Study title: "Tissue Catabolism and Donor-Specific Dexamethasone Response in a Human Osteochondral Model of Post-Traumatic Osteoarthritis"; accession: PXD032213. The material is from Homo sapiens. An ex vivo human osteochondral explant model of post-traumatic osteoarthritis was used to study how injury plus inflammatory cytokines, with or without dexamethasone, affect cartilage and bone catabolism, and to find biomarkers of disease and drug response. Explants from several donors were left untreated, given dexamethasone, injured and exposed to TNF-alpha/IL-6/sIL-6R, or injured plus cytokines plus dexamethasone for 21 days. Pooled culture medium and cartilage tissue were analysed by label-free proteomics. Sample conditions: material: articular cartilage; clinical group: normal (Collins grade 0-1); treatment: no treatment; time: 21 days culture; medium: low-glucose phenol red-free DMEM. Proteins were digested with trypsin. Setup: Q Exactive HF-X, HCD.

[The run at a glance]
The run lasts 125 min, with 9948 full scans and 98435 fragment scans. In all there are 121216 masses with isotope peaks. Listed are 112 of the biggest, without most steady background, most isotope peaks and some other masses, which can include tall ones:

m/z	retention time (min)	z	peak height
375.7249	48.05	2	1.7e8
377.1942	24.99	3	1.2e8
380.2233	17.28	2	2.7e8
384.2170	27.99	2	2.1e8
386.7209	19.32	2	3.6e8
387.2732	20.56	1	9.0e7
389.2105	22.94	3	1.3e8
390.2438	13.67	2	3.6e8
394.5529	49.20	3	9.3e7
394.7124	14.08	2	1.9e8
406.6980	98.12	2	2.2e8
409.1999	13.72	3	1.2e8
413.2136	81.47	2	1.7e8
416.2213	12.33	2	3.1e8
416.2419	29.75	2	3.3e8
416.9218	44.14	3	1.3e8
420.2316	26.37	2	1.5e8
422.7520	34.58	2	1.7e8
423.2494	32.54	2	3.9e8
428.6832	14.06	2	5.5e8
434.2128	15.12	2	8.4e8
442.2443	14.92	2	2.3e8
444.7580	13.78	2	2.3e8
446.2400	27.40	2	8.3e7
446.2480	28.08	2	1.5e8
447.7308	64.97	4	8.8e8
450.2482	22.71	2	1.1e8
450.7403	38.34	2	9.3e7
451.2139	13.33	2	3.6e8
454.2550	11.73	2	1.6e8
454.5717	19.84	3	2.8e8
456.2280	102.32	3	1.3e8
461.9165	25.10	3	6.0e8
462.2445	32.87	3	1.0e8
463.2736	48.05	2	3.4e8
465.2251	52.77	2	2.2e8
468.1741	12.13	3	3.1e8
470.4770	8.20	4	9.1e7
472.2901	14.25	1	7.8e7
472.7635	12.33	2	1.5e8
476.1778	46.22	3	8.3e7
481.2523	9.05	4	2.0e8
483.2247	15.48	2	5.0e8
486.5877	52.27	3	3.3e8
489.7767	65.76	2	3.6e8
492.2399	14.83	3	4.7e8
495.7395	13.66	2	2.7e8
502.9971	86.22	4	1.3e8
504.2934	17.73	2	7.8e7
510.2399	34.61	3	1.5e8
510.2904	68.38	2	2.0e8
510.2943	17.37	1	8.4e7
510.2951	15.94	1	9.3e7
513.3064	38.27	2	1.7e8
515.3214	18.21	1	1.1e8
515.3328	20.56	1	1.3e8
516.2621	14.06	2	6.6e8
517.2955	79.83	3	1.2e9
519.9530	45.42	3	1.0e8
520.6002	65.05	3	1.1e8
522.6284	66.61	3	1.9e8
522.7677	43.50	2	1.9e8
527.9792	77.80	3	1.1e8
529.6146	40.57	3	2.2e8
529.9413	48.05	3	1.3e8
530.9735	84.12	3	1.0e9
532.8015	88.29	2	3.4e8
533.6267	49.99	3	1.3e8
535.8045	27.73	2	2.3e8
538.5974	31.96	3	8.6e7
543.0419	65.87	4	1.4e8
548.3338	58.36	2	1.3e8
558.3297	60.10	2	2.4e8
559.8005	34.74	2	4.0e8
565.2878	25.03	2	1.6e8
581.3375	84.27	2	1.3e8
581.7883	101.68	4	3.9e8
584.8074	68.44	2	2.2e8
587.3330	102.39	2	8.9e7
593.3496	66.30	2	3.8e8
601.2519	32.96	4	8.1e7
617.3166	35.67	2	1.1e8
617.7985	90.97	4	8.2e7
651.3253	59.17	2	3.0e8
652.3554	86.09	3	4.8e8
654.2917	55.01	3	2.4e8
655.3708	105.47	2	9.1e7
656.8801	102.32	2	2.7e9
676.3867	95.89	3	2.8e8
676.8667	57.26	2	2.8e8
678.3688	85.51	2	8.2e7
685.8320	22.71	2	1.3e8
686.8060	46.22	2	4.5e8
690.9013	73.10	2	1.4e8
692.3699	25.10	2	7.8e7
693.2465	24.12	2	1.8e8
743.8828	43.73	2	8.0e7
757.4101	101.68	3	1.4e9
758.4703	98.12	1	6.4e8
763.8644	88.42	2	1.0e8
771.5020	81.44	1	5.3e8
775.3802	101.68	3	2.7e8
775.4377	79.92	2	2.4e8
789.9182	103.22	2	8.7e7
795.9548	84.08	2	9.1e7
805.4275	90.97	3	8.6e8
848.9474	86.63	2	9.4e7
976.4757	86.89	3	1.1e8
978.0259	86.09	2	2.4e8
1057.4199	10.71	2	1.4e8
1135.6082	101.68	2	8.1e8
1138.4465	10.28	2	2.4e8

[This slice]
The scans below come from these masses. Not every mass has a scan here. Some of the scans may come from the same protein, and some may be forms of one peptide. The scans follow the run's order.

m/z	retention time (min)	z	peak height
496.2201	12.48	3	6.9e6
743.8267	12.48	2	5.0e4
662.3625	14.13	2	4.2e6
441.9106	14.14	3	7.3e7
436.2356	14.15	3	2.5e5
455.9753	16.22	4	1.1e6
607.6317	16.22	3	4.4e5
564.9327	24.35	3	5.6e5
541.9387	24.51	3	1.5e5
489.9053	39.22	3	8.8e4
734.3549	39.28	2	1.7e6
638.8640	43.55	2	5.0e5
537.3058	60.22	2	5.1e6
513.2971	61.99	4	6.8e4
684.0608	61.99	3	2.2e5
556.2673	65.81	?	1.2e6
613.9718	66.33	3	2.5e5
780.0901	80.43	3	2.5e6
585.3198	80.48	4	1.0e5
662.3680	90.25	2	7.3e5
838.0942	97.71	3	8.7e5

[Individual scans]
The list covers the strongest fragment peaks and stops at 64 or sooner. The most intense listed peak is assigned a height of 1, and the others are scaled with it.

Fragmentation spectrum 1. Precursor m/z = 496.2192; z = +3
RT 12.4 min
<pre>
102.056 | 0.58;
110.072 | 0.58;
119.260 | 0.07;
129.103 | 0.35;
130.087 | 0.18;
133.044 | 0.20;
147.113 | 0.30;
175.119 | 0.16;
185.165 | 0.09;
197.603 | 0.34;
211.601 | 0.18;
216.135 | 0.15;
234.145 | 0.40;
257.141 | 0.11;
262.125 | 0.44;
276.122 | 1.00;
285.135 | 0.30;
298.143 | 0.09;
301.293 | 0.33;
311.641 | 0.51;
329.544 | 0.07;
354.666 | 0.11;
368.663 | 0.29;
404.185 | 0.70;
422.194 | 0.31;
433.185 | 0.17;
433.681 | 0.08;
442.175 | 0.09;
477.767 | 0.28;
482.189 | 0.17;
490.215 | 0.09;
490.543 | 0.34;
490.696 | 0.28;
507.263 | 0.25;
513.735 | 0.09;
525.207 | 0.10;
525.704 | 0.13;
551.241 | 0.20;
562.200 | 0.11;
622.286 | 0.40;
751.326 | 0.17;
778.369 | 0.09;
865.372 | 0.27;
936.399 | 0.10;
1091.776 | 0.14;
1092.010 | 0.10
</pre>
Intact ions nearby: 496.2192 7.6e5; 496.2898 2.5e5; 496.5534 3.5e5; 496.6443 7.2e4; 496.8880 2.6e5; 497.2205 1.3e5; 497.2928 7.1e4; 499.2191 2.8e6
Proposed sequence: HFHEANEDC[Carbamidomethyl]ISK - almost certain
Source protein: C-type lectin domain family 3 member A (CLEC3A, O75596)
Fragment assignments: y1+ = 147.113; y2+ = 234.145; y4+ = 507.263; y6+ = 751.326; y8+ = 936.399; b2+ = 285.135; b3+ = 422.194; b3++ = 211.601; b4+ = 551.241; b4++ = 276.122; b5+ = 622.286; b5++ = 311.641; b6++ = 368.663; b7+ = 865.372; b7++ = 433.185; b8++ = 490.696; y1-H2O+ = 129.103; y1-NH3+ = 130.087; y2-H2O+ = 216.135; b3-H2O+ = 404.185; b8-NH3++ = 482.189; b9-NH3++ = 562.200; a2+ = 257.141; precursor-H2O+++ = 490.215; precursor-NH3+++ = 490.543; Imm-E = 102.056; Imm-H = 110.072; Imm-C(cam) = 133.044

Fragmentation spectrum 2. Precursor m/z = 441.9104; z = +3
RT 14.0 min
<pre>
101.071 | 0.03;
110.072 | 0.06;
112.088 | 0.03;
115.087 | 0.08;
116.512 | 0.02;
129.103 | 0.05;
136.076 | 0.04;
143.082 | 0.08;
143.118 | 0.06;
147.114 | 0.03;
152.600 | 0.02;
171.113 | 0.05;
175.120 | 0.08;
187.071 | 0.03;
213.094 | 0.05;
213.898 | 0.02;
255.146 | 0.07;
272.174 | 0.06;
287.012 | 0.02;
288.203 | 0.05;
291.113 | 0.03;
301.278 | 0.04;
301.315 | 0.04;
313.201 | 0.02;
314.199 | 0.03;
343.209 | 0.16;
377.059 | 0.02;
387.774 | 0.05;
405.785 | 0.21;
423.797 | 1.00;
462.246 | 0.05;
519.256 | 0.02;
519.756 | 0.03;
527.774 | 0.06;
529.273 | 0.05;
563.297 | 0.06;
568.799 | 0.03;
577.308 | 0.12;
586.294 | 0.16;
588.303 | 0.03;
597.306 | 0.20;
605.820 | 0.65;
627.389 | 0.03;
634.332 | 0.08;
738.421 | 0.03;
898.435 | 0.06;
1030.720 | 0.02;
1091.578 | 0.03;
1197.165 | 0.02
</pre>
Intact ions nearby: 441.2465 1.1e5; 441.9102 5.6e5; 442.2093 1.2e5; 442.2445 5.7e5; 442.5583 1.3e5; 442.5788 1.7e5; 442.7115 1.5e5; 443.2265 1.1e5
Proposed sequence: LGVRPSQGGEAPR - almost certain
Source protein: Fibronectin (FN1, P02751)
Fragment assignments: y1+ = 175.120; y2+ = 272.174; y3+ = 343.209; y5+ = 529.273; y6+ = 586.294; y9+ = 898.435; y10++ = 527.774; y11++ = 577.308; y12++ = 605.820; b2+ = 171.113; b7+ = 738.421; y2-NH3+ = 255.146; y10-NH3++ = 519.256; y11-NH3++ = 568.799; y12-NH3++ = 597.306; a2+ = 143.118; internal-GE = 187.071; internal-GVR = 313.201; Imm-Q = 101.071; Imm-R-NH3 = 112.088

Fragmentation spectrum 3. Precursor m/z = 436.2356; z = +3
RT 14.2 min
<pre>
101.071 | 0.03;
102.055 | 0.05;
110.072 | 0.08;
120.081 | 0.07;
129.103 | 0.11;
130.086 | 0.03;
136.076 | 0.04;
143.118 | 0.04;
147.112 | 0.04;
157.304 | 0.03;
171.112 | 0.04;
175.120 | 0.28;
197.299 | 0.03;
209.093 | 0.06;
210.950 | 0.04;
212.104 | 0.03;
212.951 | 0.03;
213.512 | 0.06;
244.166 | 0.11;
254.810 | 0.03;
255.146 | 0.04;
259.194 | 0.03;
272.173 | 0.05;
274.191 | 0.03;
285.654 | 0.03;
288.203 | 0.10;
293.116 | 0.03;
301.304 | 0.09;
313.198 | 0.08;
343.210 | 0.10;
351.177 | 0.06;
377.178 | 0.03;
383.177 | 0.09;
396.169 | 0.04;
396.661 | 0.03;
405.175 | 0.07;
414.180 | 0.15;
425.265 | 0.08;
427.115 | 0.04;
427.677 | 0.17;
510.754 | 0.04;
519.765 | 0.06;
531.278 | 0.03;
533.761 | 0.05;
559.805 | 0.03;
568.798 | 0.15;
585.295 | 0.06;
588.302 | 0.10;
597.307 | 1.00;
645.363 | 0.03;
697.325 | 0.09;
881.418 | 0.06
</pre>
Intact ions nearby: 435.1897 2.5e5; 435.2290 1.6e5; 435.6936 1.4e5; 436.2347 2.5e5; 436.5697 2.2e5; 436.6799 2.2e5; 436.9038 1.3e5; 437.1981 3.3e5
Against scan 2, the neutral mass is about 17.02 Da lighter. Recurring here: scan 2's b2+, y1+, y2+ and y3+. Moved by the same mass, divided by the ion's charge: that scan's y9+ to 881.418, y11++ to 568.798, y12++ to 597.307.
Proposed sequence: LGVRPSQ[Ammonia-loss]GGEAPR - more likely than not
Source protein: Fibronectin (FN1, P02751), if the peptide is right
Fragment assignments: y1+ = 175.120; y2+ = 272.173; y3+ = 343.210; y7+ = 697.325; y9+ = 881.418; y11++ = 568.798; y12++ = 597.307; b2+ = 171.112; y2-NH3+ = 255.146; y10-NH3++ = 510.754; y12-H2O++ = 588.302; a2+ = 143.118; internal-GVR = 313.198; Imm-E = 102.055

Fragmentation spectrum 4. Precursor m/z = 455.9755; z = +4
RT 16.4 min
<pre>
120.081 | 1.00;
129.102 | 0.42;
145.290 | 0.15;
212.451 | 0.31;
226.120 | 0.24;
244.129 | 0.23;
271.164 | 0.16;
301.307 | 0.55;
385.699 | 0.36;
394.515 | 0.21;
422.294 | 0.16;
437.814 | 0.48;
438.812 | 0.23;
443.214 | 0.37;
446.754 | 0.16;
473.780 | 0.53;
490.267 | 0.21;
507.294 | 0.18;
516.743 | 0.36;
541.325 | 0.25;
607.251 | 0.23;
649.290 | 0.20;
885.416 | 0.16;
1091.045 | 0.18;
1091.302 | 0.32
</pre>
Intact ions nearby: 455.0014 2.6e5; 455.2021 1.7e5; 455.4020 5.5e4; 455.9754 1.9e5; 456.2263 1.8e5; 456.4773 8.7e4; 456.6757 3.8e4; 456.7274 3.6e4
Proposed sequence: DKVFQGNFDNDTHRK - highly likely
Source protein: EGF-like repeat and discoidin I-like domain-containing protein 3 (EDIL3, O43854)
Fragment assignments: y4+ = 541.325; y4++ = 271.164; y6++ = 385.699; y7+ = 885.416; y7++ = 443.214; y8++ = 516.743; b2+ = 244.129; b4+ = 490.267; y1-H2O+ = 129.102; b2-H2O+ = 226.120; Imm-F = 120.081

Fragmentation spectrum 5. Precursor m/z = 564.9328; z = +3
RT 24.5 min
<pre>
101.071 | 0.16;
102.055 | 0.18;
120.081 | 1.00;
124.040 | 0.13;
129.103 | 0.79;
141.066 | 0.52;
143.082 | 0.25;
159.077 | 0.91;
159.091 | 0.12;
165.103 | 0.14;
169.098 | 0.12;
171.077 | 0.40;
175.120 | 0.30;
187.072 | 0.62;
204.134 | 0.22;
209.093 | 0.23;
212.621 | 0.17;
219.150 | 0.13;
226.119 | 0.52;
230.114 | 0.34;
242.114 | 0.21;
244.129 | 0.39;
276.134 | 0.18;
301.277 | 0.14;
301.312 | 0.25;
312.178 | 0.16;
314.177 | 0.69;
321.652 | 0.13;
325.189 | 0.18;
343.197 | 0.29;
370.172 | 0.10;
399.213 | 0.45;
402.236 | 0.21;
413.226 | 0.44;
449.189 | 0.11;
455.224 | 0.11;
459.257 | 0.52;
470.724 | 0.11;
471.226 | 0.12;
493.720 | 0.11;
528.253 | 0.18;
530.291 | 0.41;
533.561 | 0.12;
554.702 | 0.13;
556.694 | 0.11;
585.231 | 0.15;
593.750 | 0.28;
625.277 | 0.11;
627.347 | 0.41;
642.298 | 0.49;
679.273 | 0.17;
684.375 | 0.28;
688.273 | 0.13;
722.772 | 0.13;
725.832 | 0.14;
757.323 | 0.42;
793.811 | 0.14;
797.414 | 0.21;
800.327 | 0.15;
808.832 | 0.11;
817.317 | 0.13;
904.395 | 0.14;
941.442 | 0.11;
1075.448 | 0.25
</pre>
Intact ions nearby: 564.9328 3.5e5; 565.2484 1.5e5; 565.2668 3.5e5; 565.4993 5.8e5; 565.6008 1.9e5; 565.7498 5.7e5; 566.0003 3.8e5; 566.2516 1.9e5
Against scan 4, the neutral mass is about 128.10 Da lighter. The peaks in common include scan 4's b2+. Shifted by that mass, divided by the ion's charge: scan 4's y4+ to 413.226 (y3+ here), y6++ to 321.652 (y5++ here), y7+ to 757.323 (y6+ here).
Proposed sequence: DKVFQGNFDNDTHR - almost certain
Source protein: EGF-like repeat and discoidin I-like domain-containing protein 3 (EDIL3, O43854)
Fragment assignments: y1+ = 175.120; y2+ = 312.178; y3+ = 413.226; y4+ = 528.253; y5+ = 642.298; y5++ = 321.652; y6+ = 757.323; y7+ = 904.395; y9+ = 1075.448; b2+ = 244.129; b3+ = 343.197; y10-NH3++ = 593.750; b2-H2O+ = 226.119; b3-H2O+ = 325.189; Imm-Q = 101.071; Imm-F = 120.081

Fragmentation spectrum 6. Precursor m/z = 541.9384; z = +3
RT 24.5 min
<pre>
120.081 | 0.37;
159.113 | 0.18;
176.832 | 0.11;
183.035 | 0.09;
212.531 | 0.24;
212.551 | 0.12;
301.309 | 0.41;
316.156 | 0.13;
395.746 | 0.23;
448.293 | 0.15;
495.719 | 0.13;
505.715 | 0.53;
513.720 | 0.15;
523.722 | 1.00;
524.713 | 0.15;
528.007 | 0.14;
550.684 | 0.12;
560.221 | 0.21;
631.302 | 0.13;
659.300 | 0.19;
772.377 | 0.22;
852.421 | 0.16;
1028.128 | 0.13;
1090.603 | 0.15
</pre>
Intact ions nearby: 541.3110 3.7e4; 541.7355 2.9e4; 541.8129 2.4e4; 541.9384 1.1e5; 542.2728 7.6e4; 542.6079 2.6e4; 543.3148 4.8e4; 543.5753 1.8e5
Proposed sequence: RENC[Carbamidomethyl]VLFSQSAQGK - about even
Source protein: C-type lectin domain family 3 member A (CLEC3A, O75596), if the peptide is right
Fragment assignments: y8+ = 852.421; b4+ = 560.221; b5+ = 659.300; b6+ = 772.377; a5+ = 631.302; Imm-F = 120.081

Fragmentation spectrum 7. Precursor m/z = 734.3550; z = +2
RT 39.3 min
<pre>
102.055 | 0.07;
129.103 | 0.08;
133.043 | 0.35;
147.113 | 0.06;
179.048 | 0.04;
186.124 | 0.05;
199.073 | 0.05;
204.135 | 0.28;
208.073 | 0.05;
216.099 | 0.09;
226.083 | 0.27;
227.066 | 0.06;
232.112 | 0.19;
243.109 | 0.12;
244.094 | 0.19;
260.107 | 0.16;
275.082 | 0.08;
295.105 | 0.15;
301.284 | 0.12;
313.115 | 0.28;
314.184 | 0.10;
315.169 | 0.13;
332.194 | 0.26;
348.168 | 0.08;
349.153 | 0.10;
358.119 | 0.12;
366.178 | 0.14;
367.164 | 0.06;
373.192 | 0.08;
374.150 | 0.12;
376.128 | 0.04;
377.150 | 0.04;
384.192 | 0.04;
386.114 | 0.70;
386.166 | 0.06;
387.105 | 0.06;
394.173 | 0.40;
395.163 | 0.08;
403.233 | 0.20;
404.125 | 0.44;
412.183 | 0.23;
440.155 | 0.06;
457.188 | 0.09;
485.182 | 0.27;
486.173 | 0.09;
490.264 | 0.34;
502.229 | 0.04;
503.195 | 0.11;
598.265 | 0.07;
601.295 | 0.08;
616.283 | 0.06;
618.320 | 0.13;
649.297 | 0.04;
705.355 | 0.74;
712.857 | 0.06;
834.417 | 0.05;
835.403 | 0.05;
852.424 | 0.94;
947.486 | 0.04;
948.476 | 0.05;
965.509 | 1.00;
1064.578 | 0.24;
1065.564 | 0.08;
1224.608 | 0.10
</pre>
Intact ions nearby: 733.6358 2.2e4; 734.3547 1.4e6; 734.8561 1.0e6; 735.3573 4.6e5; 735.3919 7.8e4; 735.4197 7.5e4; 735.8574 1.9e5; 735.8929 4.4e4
Proposed sequence: ENC[Carbamidomethyl]VLFSQSAQGK - almost certain
Source protein: C-type lectin domain family 3 member A (CLEC3A, O75596)
Fragment assignments: y1+ = 147.113; y2+ = 204.135; y3+ = 332.194; y4+ = 403.233; y5+ = 490.264; y6+ = 618.320; y7+ = 705.355; y8+ = 852.424; y9+ = 965.509; y10+ = 1064.578; y11+ = 1224.608; b2+ = 244.094; b3+ = 404.125; b4+ = 503.195; b5+ = 616.283; y1-H2O+ = 129.103; y2-H2O+ = 186.124; y3-H2O+ = 314.184; y3-NH3+ = 315.169; y6-NH3+ = 601.295; y8-H2O+ = 834.417; y8-NH3+ = 835.403; y9-NH3+ = 948.476; b2-H2O+ = 226.083; b2-NH3+ = 227.066; b3-H2O+ = 386.114; b4-H2O+ = 485.182; b5-H2O+ = 598.265; a1+ = 102.055; a2+ = 216.099; a3+ = 376.128; internal-C[Carbamidomethyl]V-CO = 232.112; internal-C[Carbamidomethyl]V = 260.107; internal-NC[Carbamidomethyl] = 275.082; internal-C[Carbamidomethyl]VL = 373.192; internal-NC[Carbamidomethyl]V = 374.150; Imm-C(cam) = 133.043

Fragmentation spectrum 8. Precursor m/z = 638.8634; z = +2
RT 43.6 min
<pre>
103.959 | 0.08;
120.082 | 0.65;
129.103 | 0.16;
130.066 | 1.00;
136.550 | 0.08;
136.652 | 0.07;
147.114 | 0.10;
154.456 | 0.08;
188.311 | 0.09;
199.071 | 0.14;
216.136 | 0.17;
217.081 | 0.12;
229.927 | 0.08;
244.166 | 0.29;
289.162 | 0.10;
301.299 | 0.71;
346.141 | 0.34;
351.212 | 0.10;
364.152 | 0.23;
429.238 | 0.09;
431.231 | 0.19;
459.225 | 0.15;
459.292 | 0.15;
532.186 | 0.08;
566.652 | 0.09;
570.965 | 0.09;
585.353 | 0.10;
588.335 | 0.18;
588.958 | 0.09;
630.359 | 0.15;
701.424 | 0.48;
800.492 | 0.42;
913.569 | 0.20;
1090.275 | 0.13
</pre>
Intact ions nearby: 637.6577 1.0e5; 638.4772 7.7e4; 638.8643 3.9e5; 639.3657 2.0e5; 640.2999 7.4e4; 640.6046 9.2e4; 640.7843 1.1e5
Proposed sequence: ESFIVLESKPK - almost certain
Source protein: Vitrin (VIT, Q6UXI7)
Fragment assignments: y1+ = 147.114; y2+ = 244.166; y4+ = 459.292; y5+ = 588.335; y6+ = 701.424; y6++ = 351.212; y7+ = 800.492; y8+ = 913.569; b2+ = 217.081; b3+ = 364.152; y1-H2O+ = 129.103; b2-H2O+ = 199.071; b3-H2O+ = 346.141; b4-H2O+ = 459.225; precursor-NH3++ = 630.359; internal-SK = 216.136; internal-VLES = 429.238; Imm-F = 120.082

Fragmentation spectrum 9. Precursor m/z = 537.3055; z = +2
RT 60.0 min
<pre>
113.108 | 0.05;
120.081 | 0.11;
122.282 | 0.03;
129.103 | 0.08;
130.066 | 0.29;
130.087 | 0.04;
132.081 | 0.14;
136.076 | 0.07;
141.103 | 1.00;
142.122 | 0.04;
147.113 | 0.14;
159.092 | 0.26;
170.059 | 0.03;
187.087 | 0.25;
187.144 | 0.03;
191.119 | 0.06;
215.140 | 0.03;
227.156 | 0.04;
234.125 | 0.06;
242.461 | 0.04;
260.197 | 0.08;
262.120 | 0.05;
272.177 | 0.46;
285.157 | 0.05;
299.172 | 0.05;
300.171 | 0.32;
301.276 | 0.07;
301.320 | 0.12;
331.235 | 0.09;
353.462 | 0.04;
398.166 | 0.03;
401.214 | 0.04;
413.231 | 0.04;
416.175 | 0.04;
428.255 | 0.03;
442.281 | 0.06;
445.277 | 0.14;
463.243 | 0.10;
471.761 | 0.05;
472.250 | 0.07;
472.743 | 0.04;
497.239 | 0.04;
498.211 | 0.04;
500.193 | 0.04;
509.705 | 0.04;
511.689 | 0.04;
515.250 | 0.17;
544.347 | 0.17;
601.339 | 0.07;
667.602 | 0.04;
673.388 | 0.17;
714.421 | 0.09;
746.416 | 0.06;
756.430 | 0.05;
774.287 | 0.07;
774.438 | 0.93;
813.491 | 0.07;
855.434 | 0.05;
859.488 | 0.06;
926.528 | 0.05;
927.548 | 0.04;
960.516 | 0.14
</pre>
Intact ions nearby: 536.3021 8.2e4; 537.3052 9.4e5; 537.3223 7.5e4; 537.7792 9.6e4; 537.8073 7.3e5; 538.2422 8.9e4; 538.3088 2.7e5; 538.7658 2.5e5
Proposed sequence: LWTEVNALK - almost certain
Source protein: C-type lectin domain family 3 member A (CLEC3A, O75596)
Fragment assignments: y1+ = 147.113; y2+ = 260.197; y3+ = 331.235; y4+ = 445.277; y5+ = 544.347; y6+ = 673.388; y7+ = 774.438; y8+ = 960.516; b2+ = 300.171; y1-H2O+ = 129.103; y1-NH3+ = 130.087; y4-NH3+ = 428.255; y7-H2O+ = 756.430; y8-H2O++ = 471.761; y8-NH3++ = 472.250; a2+ = 272.177; internal-VNA = 285.157; internal-NAL = 299.172; Imm-W = 159.092

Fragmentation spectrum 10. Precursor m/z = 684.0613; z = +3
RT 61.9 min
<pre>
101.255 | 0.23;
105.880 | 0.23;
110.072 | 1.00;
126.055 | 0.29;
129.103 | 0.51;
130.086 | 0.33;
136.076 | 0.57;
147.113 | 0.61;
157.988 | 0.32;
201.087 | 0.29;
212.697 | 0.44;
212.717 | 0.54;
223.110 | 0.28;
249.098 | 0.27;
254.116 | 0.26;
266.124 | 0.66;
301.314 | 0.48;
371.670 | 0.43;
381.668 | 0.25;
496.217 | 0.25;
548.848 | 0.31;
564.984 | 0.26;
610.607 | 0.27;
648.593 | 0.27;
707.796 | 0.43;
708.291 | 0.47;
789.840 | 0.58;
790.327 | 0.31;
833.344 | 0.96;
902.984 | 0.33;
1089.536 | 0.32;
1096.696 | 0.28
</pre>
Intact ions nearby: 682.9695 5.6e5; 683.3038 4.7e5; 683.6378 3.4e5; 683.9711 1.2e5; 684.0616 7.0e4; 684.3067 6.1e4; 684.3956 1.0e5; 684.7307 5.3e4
Proposed sequence: HQGQYQLVVSLRPGQLVK - highly likely
Source protein: Inter-alpha-trypsin inhibitor heavy chain H6 (ITIH6, Q6UXX5)
Fragment assignments: y1+ = 147.113; y10+ = 1096.696; y10++ = 548.848; b2+ = 266.124; b6++ = 371.670; b16++ = 902.984; y1-H2O+ = 129.103; y1-NH3+ = 130.086; b2-NH3+ = 249.098; Imm-H = 110.072; Imm-Y = 136.076

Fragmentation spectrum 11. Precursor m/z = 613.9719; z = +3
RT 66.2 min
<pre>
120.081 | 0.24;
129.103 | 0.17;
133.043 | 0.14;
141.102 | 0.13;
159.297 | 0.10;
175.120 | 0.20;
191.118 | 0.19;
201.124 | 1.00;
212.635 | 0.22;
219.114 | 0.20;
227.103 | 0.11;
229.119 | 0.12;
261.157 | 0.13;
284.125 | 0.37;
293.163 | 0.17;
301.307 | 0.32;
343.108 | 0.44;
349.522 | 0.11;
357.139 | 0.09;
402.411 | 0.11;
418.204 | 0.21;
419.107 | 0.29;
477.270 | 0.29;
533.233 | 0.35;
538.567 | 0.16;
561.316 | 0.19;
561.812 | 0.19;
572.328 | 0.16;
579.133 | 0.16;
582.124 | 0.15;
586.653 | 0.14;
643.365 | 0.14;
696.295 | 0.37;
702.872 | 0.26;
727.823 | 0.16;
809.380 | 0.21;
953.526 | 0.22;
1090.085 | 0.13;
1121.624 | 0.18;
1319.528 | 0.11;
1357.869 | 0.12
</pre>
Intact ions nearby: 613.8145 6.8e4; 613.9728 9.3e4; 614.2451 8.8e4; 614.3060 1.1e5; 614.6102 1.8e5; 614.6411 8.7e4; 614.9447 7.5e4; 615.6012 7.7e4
Proposed sequence: AFGC[Carbamidomethyl]PGEPAPNVAHFIR - highly likely
Source protein: Inter-alpha-trypsin inhibitor heavy chain H6 (ITIH6, Q6UXX5)
Fragment assignments: y1+ = 175.120; y4+ = 572.328; y5+ = 643.365; y8+ = 953.526; y8++ = 477.270; y10+ = 1121.624; y10++ = 561.316; y13++ = 702.872; b2+ = 219.114; a2+ = 191.118; internal-PGE = 284.125; Imm-F = 120.081; Imm-C(cam) = 133.043

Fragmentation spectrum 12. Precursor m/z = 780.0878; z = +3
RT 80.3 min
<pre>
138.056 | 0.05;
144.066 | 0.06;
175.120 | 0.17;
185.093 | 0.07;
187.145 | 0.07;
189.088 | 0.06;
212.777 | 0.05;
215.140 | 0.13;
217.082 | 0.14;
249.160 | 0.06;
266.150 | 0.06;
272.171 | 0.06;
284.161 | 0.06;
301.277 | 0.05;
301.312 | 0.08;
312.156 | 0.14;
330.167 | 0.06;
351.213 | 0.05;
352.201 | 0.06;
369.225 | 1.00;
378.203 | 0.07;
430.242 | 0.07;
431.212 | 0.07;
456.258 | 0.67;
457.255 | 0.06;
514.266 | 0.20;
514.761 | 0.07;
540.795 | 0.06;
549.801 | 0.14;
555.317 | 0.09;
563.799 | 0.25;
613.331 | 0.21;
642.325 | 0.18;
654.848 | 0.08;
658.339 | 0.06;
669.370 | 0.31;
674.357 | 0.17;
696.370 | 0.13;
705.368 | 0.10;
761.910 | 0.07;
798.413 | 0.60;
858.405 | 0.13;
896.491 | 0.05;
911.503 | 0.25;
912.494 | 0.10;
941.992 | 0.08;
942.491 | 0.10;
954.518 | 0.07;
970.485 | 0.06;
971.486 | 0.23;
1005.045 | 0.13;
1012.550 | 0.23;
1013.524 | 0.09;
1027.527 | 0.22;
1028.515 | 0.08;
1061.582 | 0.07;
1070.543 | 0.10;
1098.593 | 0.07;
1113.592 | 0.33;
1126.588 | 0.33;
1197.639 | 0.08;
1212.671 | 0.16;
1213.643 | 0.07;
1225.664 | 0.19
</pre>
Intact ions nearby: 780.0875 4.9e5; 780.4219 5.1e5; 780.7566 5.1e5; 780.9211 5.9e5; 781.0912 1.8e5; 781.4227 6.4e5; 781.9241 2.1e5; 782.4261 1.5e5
Proposed sequence: DTLTSRPAQGVVTTLENVSPPR - almost certain
Source protein: Fibronectin (FN1, P02751)
Fragment assignments: y1+ = 175.120; y2+ = 272.171; y3+ = 369.225; y4+ = 456.258; y5+ = 555.317; y6+ = 669.370; y7+ = 798.413; y8+ = 911.503; y9+ = 1012.550; y10+ = 1113.592; y11+ = 1212.671; y18++ = 954.518; y19++ = 1005.045; y20++ = 1061.582; b2+ = 217.082; b3+ = 330.167; b4+ = 431.212; b6+ = 674.357; b9+ = 970.485; b10+ = 1027.527; b10++ = 514.266; b11+ = 1126.588; b11++ = 563.799; b12+ = 1225.664; b12++ = 613.331; b18++ = 941.992; y3-H2O+ = 351.213; y3-NH3+ = 352.201; b3-H2O+ = 312.156; b13-H2O++ = 654.848; b14-H2O++ = 705.368; b15-H2O++ = 761.910; a2+ = 189.088; a11+ = 1098.593; internal-SP = 185.093; internal-TL-CO = 187.145; internal-TL = 215.140; internal-VSP-H2O = 266.150; internal-VSP = 284.161; b18++ 13C = 942.491
Probable second peptide in the scan: LYTLVLTDPDAPSR, 2+, precursor 780.92. Ions: b3+ = 378.203; y4+ = 430.242; y6+ = 642.325; y9+ = 971.486; y10+ = 1070.543

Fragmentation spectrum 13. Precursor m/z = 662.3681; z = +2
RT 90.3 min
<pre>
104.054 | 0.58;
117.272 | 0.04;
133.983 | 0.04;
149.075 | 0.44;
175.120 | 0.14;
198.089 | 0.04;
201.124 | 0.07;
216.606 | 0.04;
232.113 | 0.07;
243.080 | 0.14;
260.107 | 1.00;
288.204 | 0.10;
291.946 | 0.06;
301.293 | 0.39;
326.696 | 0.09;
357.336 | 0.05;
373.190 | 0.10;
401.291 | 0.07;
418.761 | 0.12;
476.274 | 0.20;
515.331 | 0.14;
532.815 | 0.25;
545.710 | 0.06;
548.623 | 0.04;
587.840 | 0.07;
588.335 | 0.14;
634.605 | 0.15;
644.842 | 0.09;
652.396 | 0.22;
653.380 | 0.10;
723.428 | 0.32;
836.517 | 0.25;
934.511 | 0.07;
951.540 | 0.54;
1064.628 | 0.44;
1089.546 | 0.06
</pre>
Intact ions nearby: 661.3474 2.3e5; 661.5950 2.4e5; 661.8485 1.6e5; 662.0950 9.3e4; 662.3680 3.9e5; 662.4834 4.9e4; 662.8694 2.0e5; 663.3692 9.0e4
Proposed sequence: C[Carbamidomethyl]VLQGHDLLLR - almost certain
Source protein: EvC complex member EVC (EVC, P57679)
Fragment assignments: y1+ = 175.120; y2+ = 288.204; y3+ = 401.291; y8+ = 951.540; y8++ = 476.274; y9+ = 1064.628; y9++ = 532.815; b2+ = 260.107; b3+ = 373.190; y8-NH3+ = 934.511; a2+ = 232.113

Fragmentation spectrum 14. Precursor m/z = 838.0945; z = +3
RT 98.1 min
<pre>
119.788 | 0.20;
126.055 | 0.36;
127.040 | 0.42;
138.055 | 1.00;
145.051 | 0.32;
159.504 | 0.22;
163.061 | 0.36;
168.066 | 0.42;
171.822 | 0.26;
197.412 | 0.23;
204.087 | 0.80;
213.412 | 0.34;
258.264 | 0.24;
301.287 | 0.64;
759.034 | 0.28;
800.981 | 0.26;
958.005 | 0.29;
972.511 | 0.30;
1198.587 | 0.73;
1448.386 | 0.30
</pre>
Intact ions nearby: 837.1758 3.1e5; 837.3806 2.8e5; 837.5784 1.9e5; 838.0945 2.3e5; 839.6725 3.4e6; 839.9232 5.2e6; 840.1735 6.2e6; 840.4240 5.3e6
Proposed sequence: none found

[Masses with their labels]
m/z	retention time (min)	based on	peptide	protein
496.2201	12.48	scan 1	HFHEANEDC[Carbamidomethyl]ISK	CLEC3A
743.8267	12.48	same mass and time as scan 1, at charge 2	HFHEANEDC[Carbamidomethyl]ISK	CLEC3A
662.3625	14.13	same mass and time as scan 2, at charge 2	LGVRPSQGGEAPR	FN1
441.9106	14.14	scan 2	LGVRPSQGGEAPR	FN1
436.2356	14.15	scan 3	LGVRPSQ[Ammonia-loss]GGEAPR (uncertain)	FN1, if the peptide is right
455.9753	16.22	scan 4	DKVFQGNFDNDTHRK	EDIL3
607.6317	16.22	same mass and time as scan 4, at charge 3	DKVFQGNFDNDTHRK	EDIL3
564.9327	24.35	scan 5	DKVFQGNFDNDTHR	EDIL3
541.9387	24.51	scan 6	RENC[Carbamidomethyl]VLFSQSAQGK (uncertain)	CLEC3A, if the peptide is right
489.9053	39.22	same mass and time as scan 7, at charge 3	ENC[Carbamidomethyl]VLFSQSAQGK	CLEC3A
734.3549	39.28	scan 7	ENC[Carbamidomethyl]VLFSQSAQGK	CLEC3A
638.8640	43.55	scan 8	ESFIVLESKPK	VIT
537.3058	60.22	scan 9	LWTEVNALK	CLEC3A
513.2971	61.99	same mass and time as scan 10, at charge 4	HQGQYQLVVSLRPGQLVK	ITIH6
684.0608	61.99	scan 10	HQGQYQLVVSLRPGQLVK	ITIH6
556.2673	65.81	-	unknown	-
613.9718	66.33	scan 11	AFGC[Carbamidomethyl]PGEPAPNVAHFIR	ITIH6
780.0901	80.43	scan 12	DTLTSRPAQGVVTTLENVSPPR	FN1
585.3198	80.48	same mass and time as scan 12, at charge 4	DTLTSRPAQGVVTTLENVSPPR	FN1
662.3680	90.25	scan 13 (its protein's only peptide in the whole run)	C[Carbamidomethyl]VLQGHDLLLR	EVC (rests on one peptide)
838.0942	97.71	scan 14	unknown	-

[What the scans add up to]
- Scans 1, 7 and 9: 3 peptides of C-type lectin domain family 3 member A (CLEC3A, O75596). These scans cover residues 51-59, 87-98 and 165-177 of its 197 residues. Scan 6 may belong here too.
- Scans 2 and 12: 2 peptides of Fibronectin (FN1, P02751). These scans cover residues 1117-1129 and 1888-1909 of its 2477 residues. Scan 3 may belong here too.
- Scans 4 and 5: 2 peptides of EGF-like repeat and discoidin I-like domain-containing protein 3 (EDIL3, O43854). These scans cover residues 430-444 of its 480 residues.
- Scans 10 and 11: 2 peptides of Inter-alpha-trypsin inhibitor heavy chain H6 (ITIH6, Q6UXX5). These scans cover residues 155-172 and 545-561 of its 1313 residues.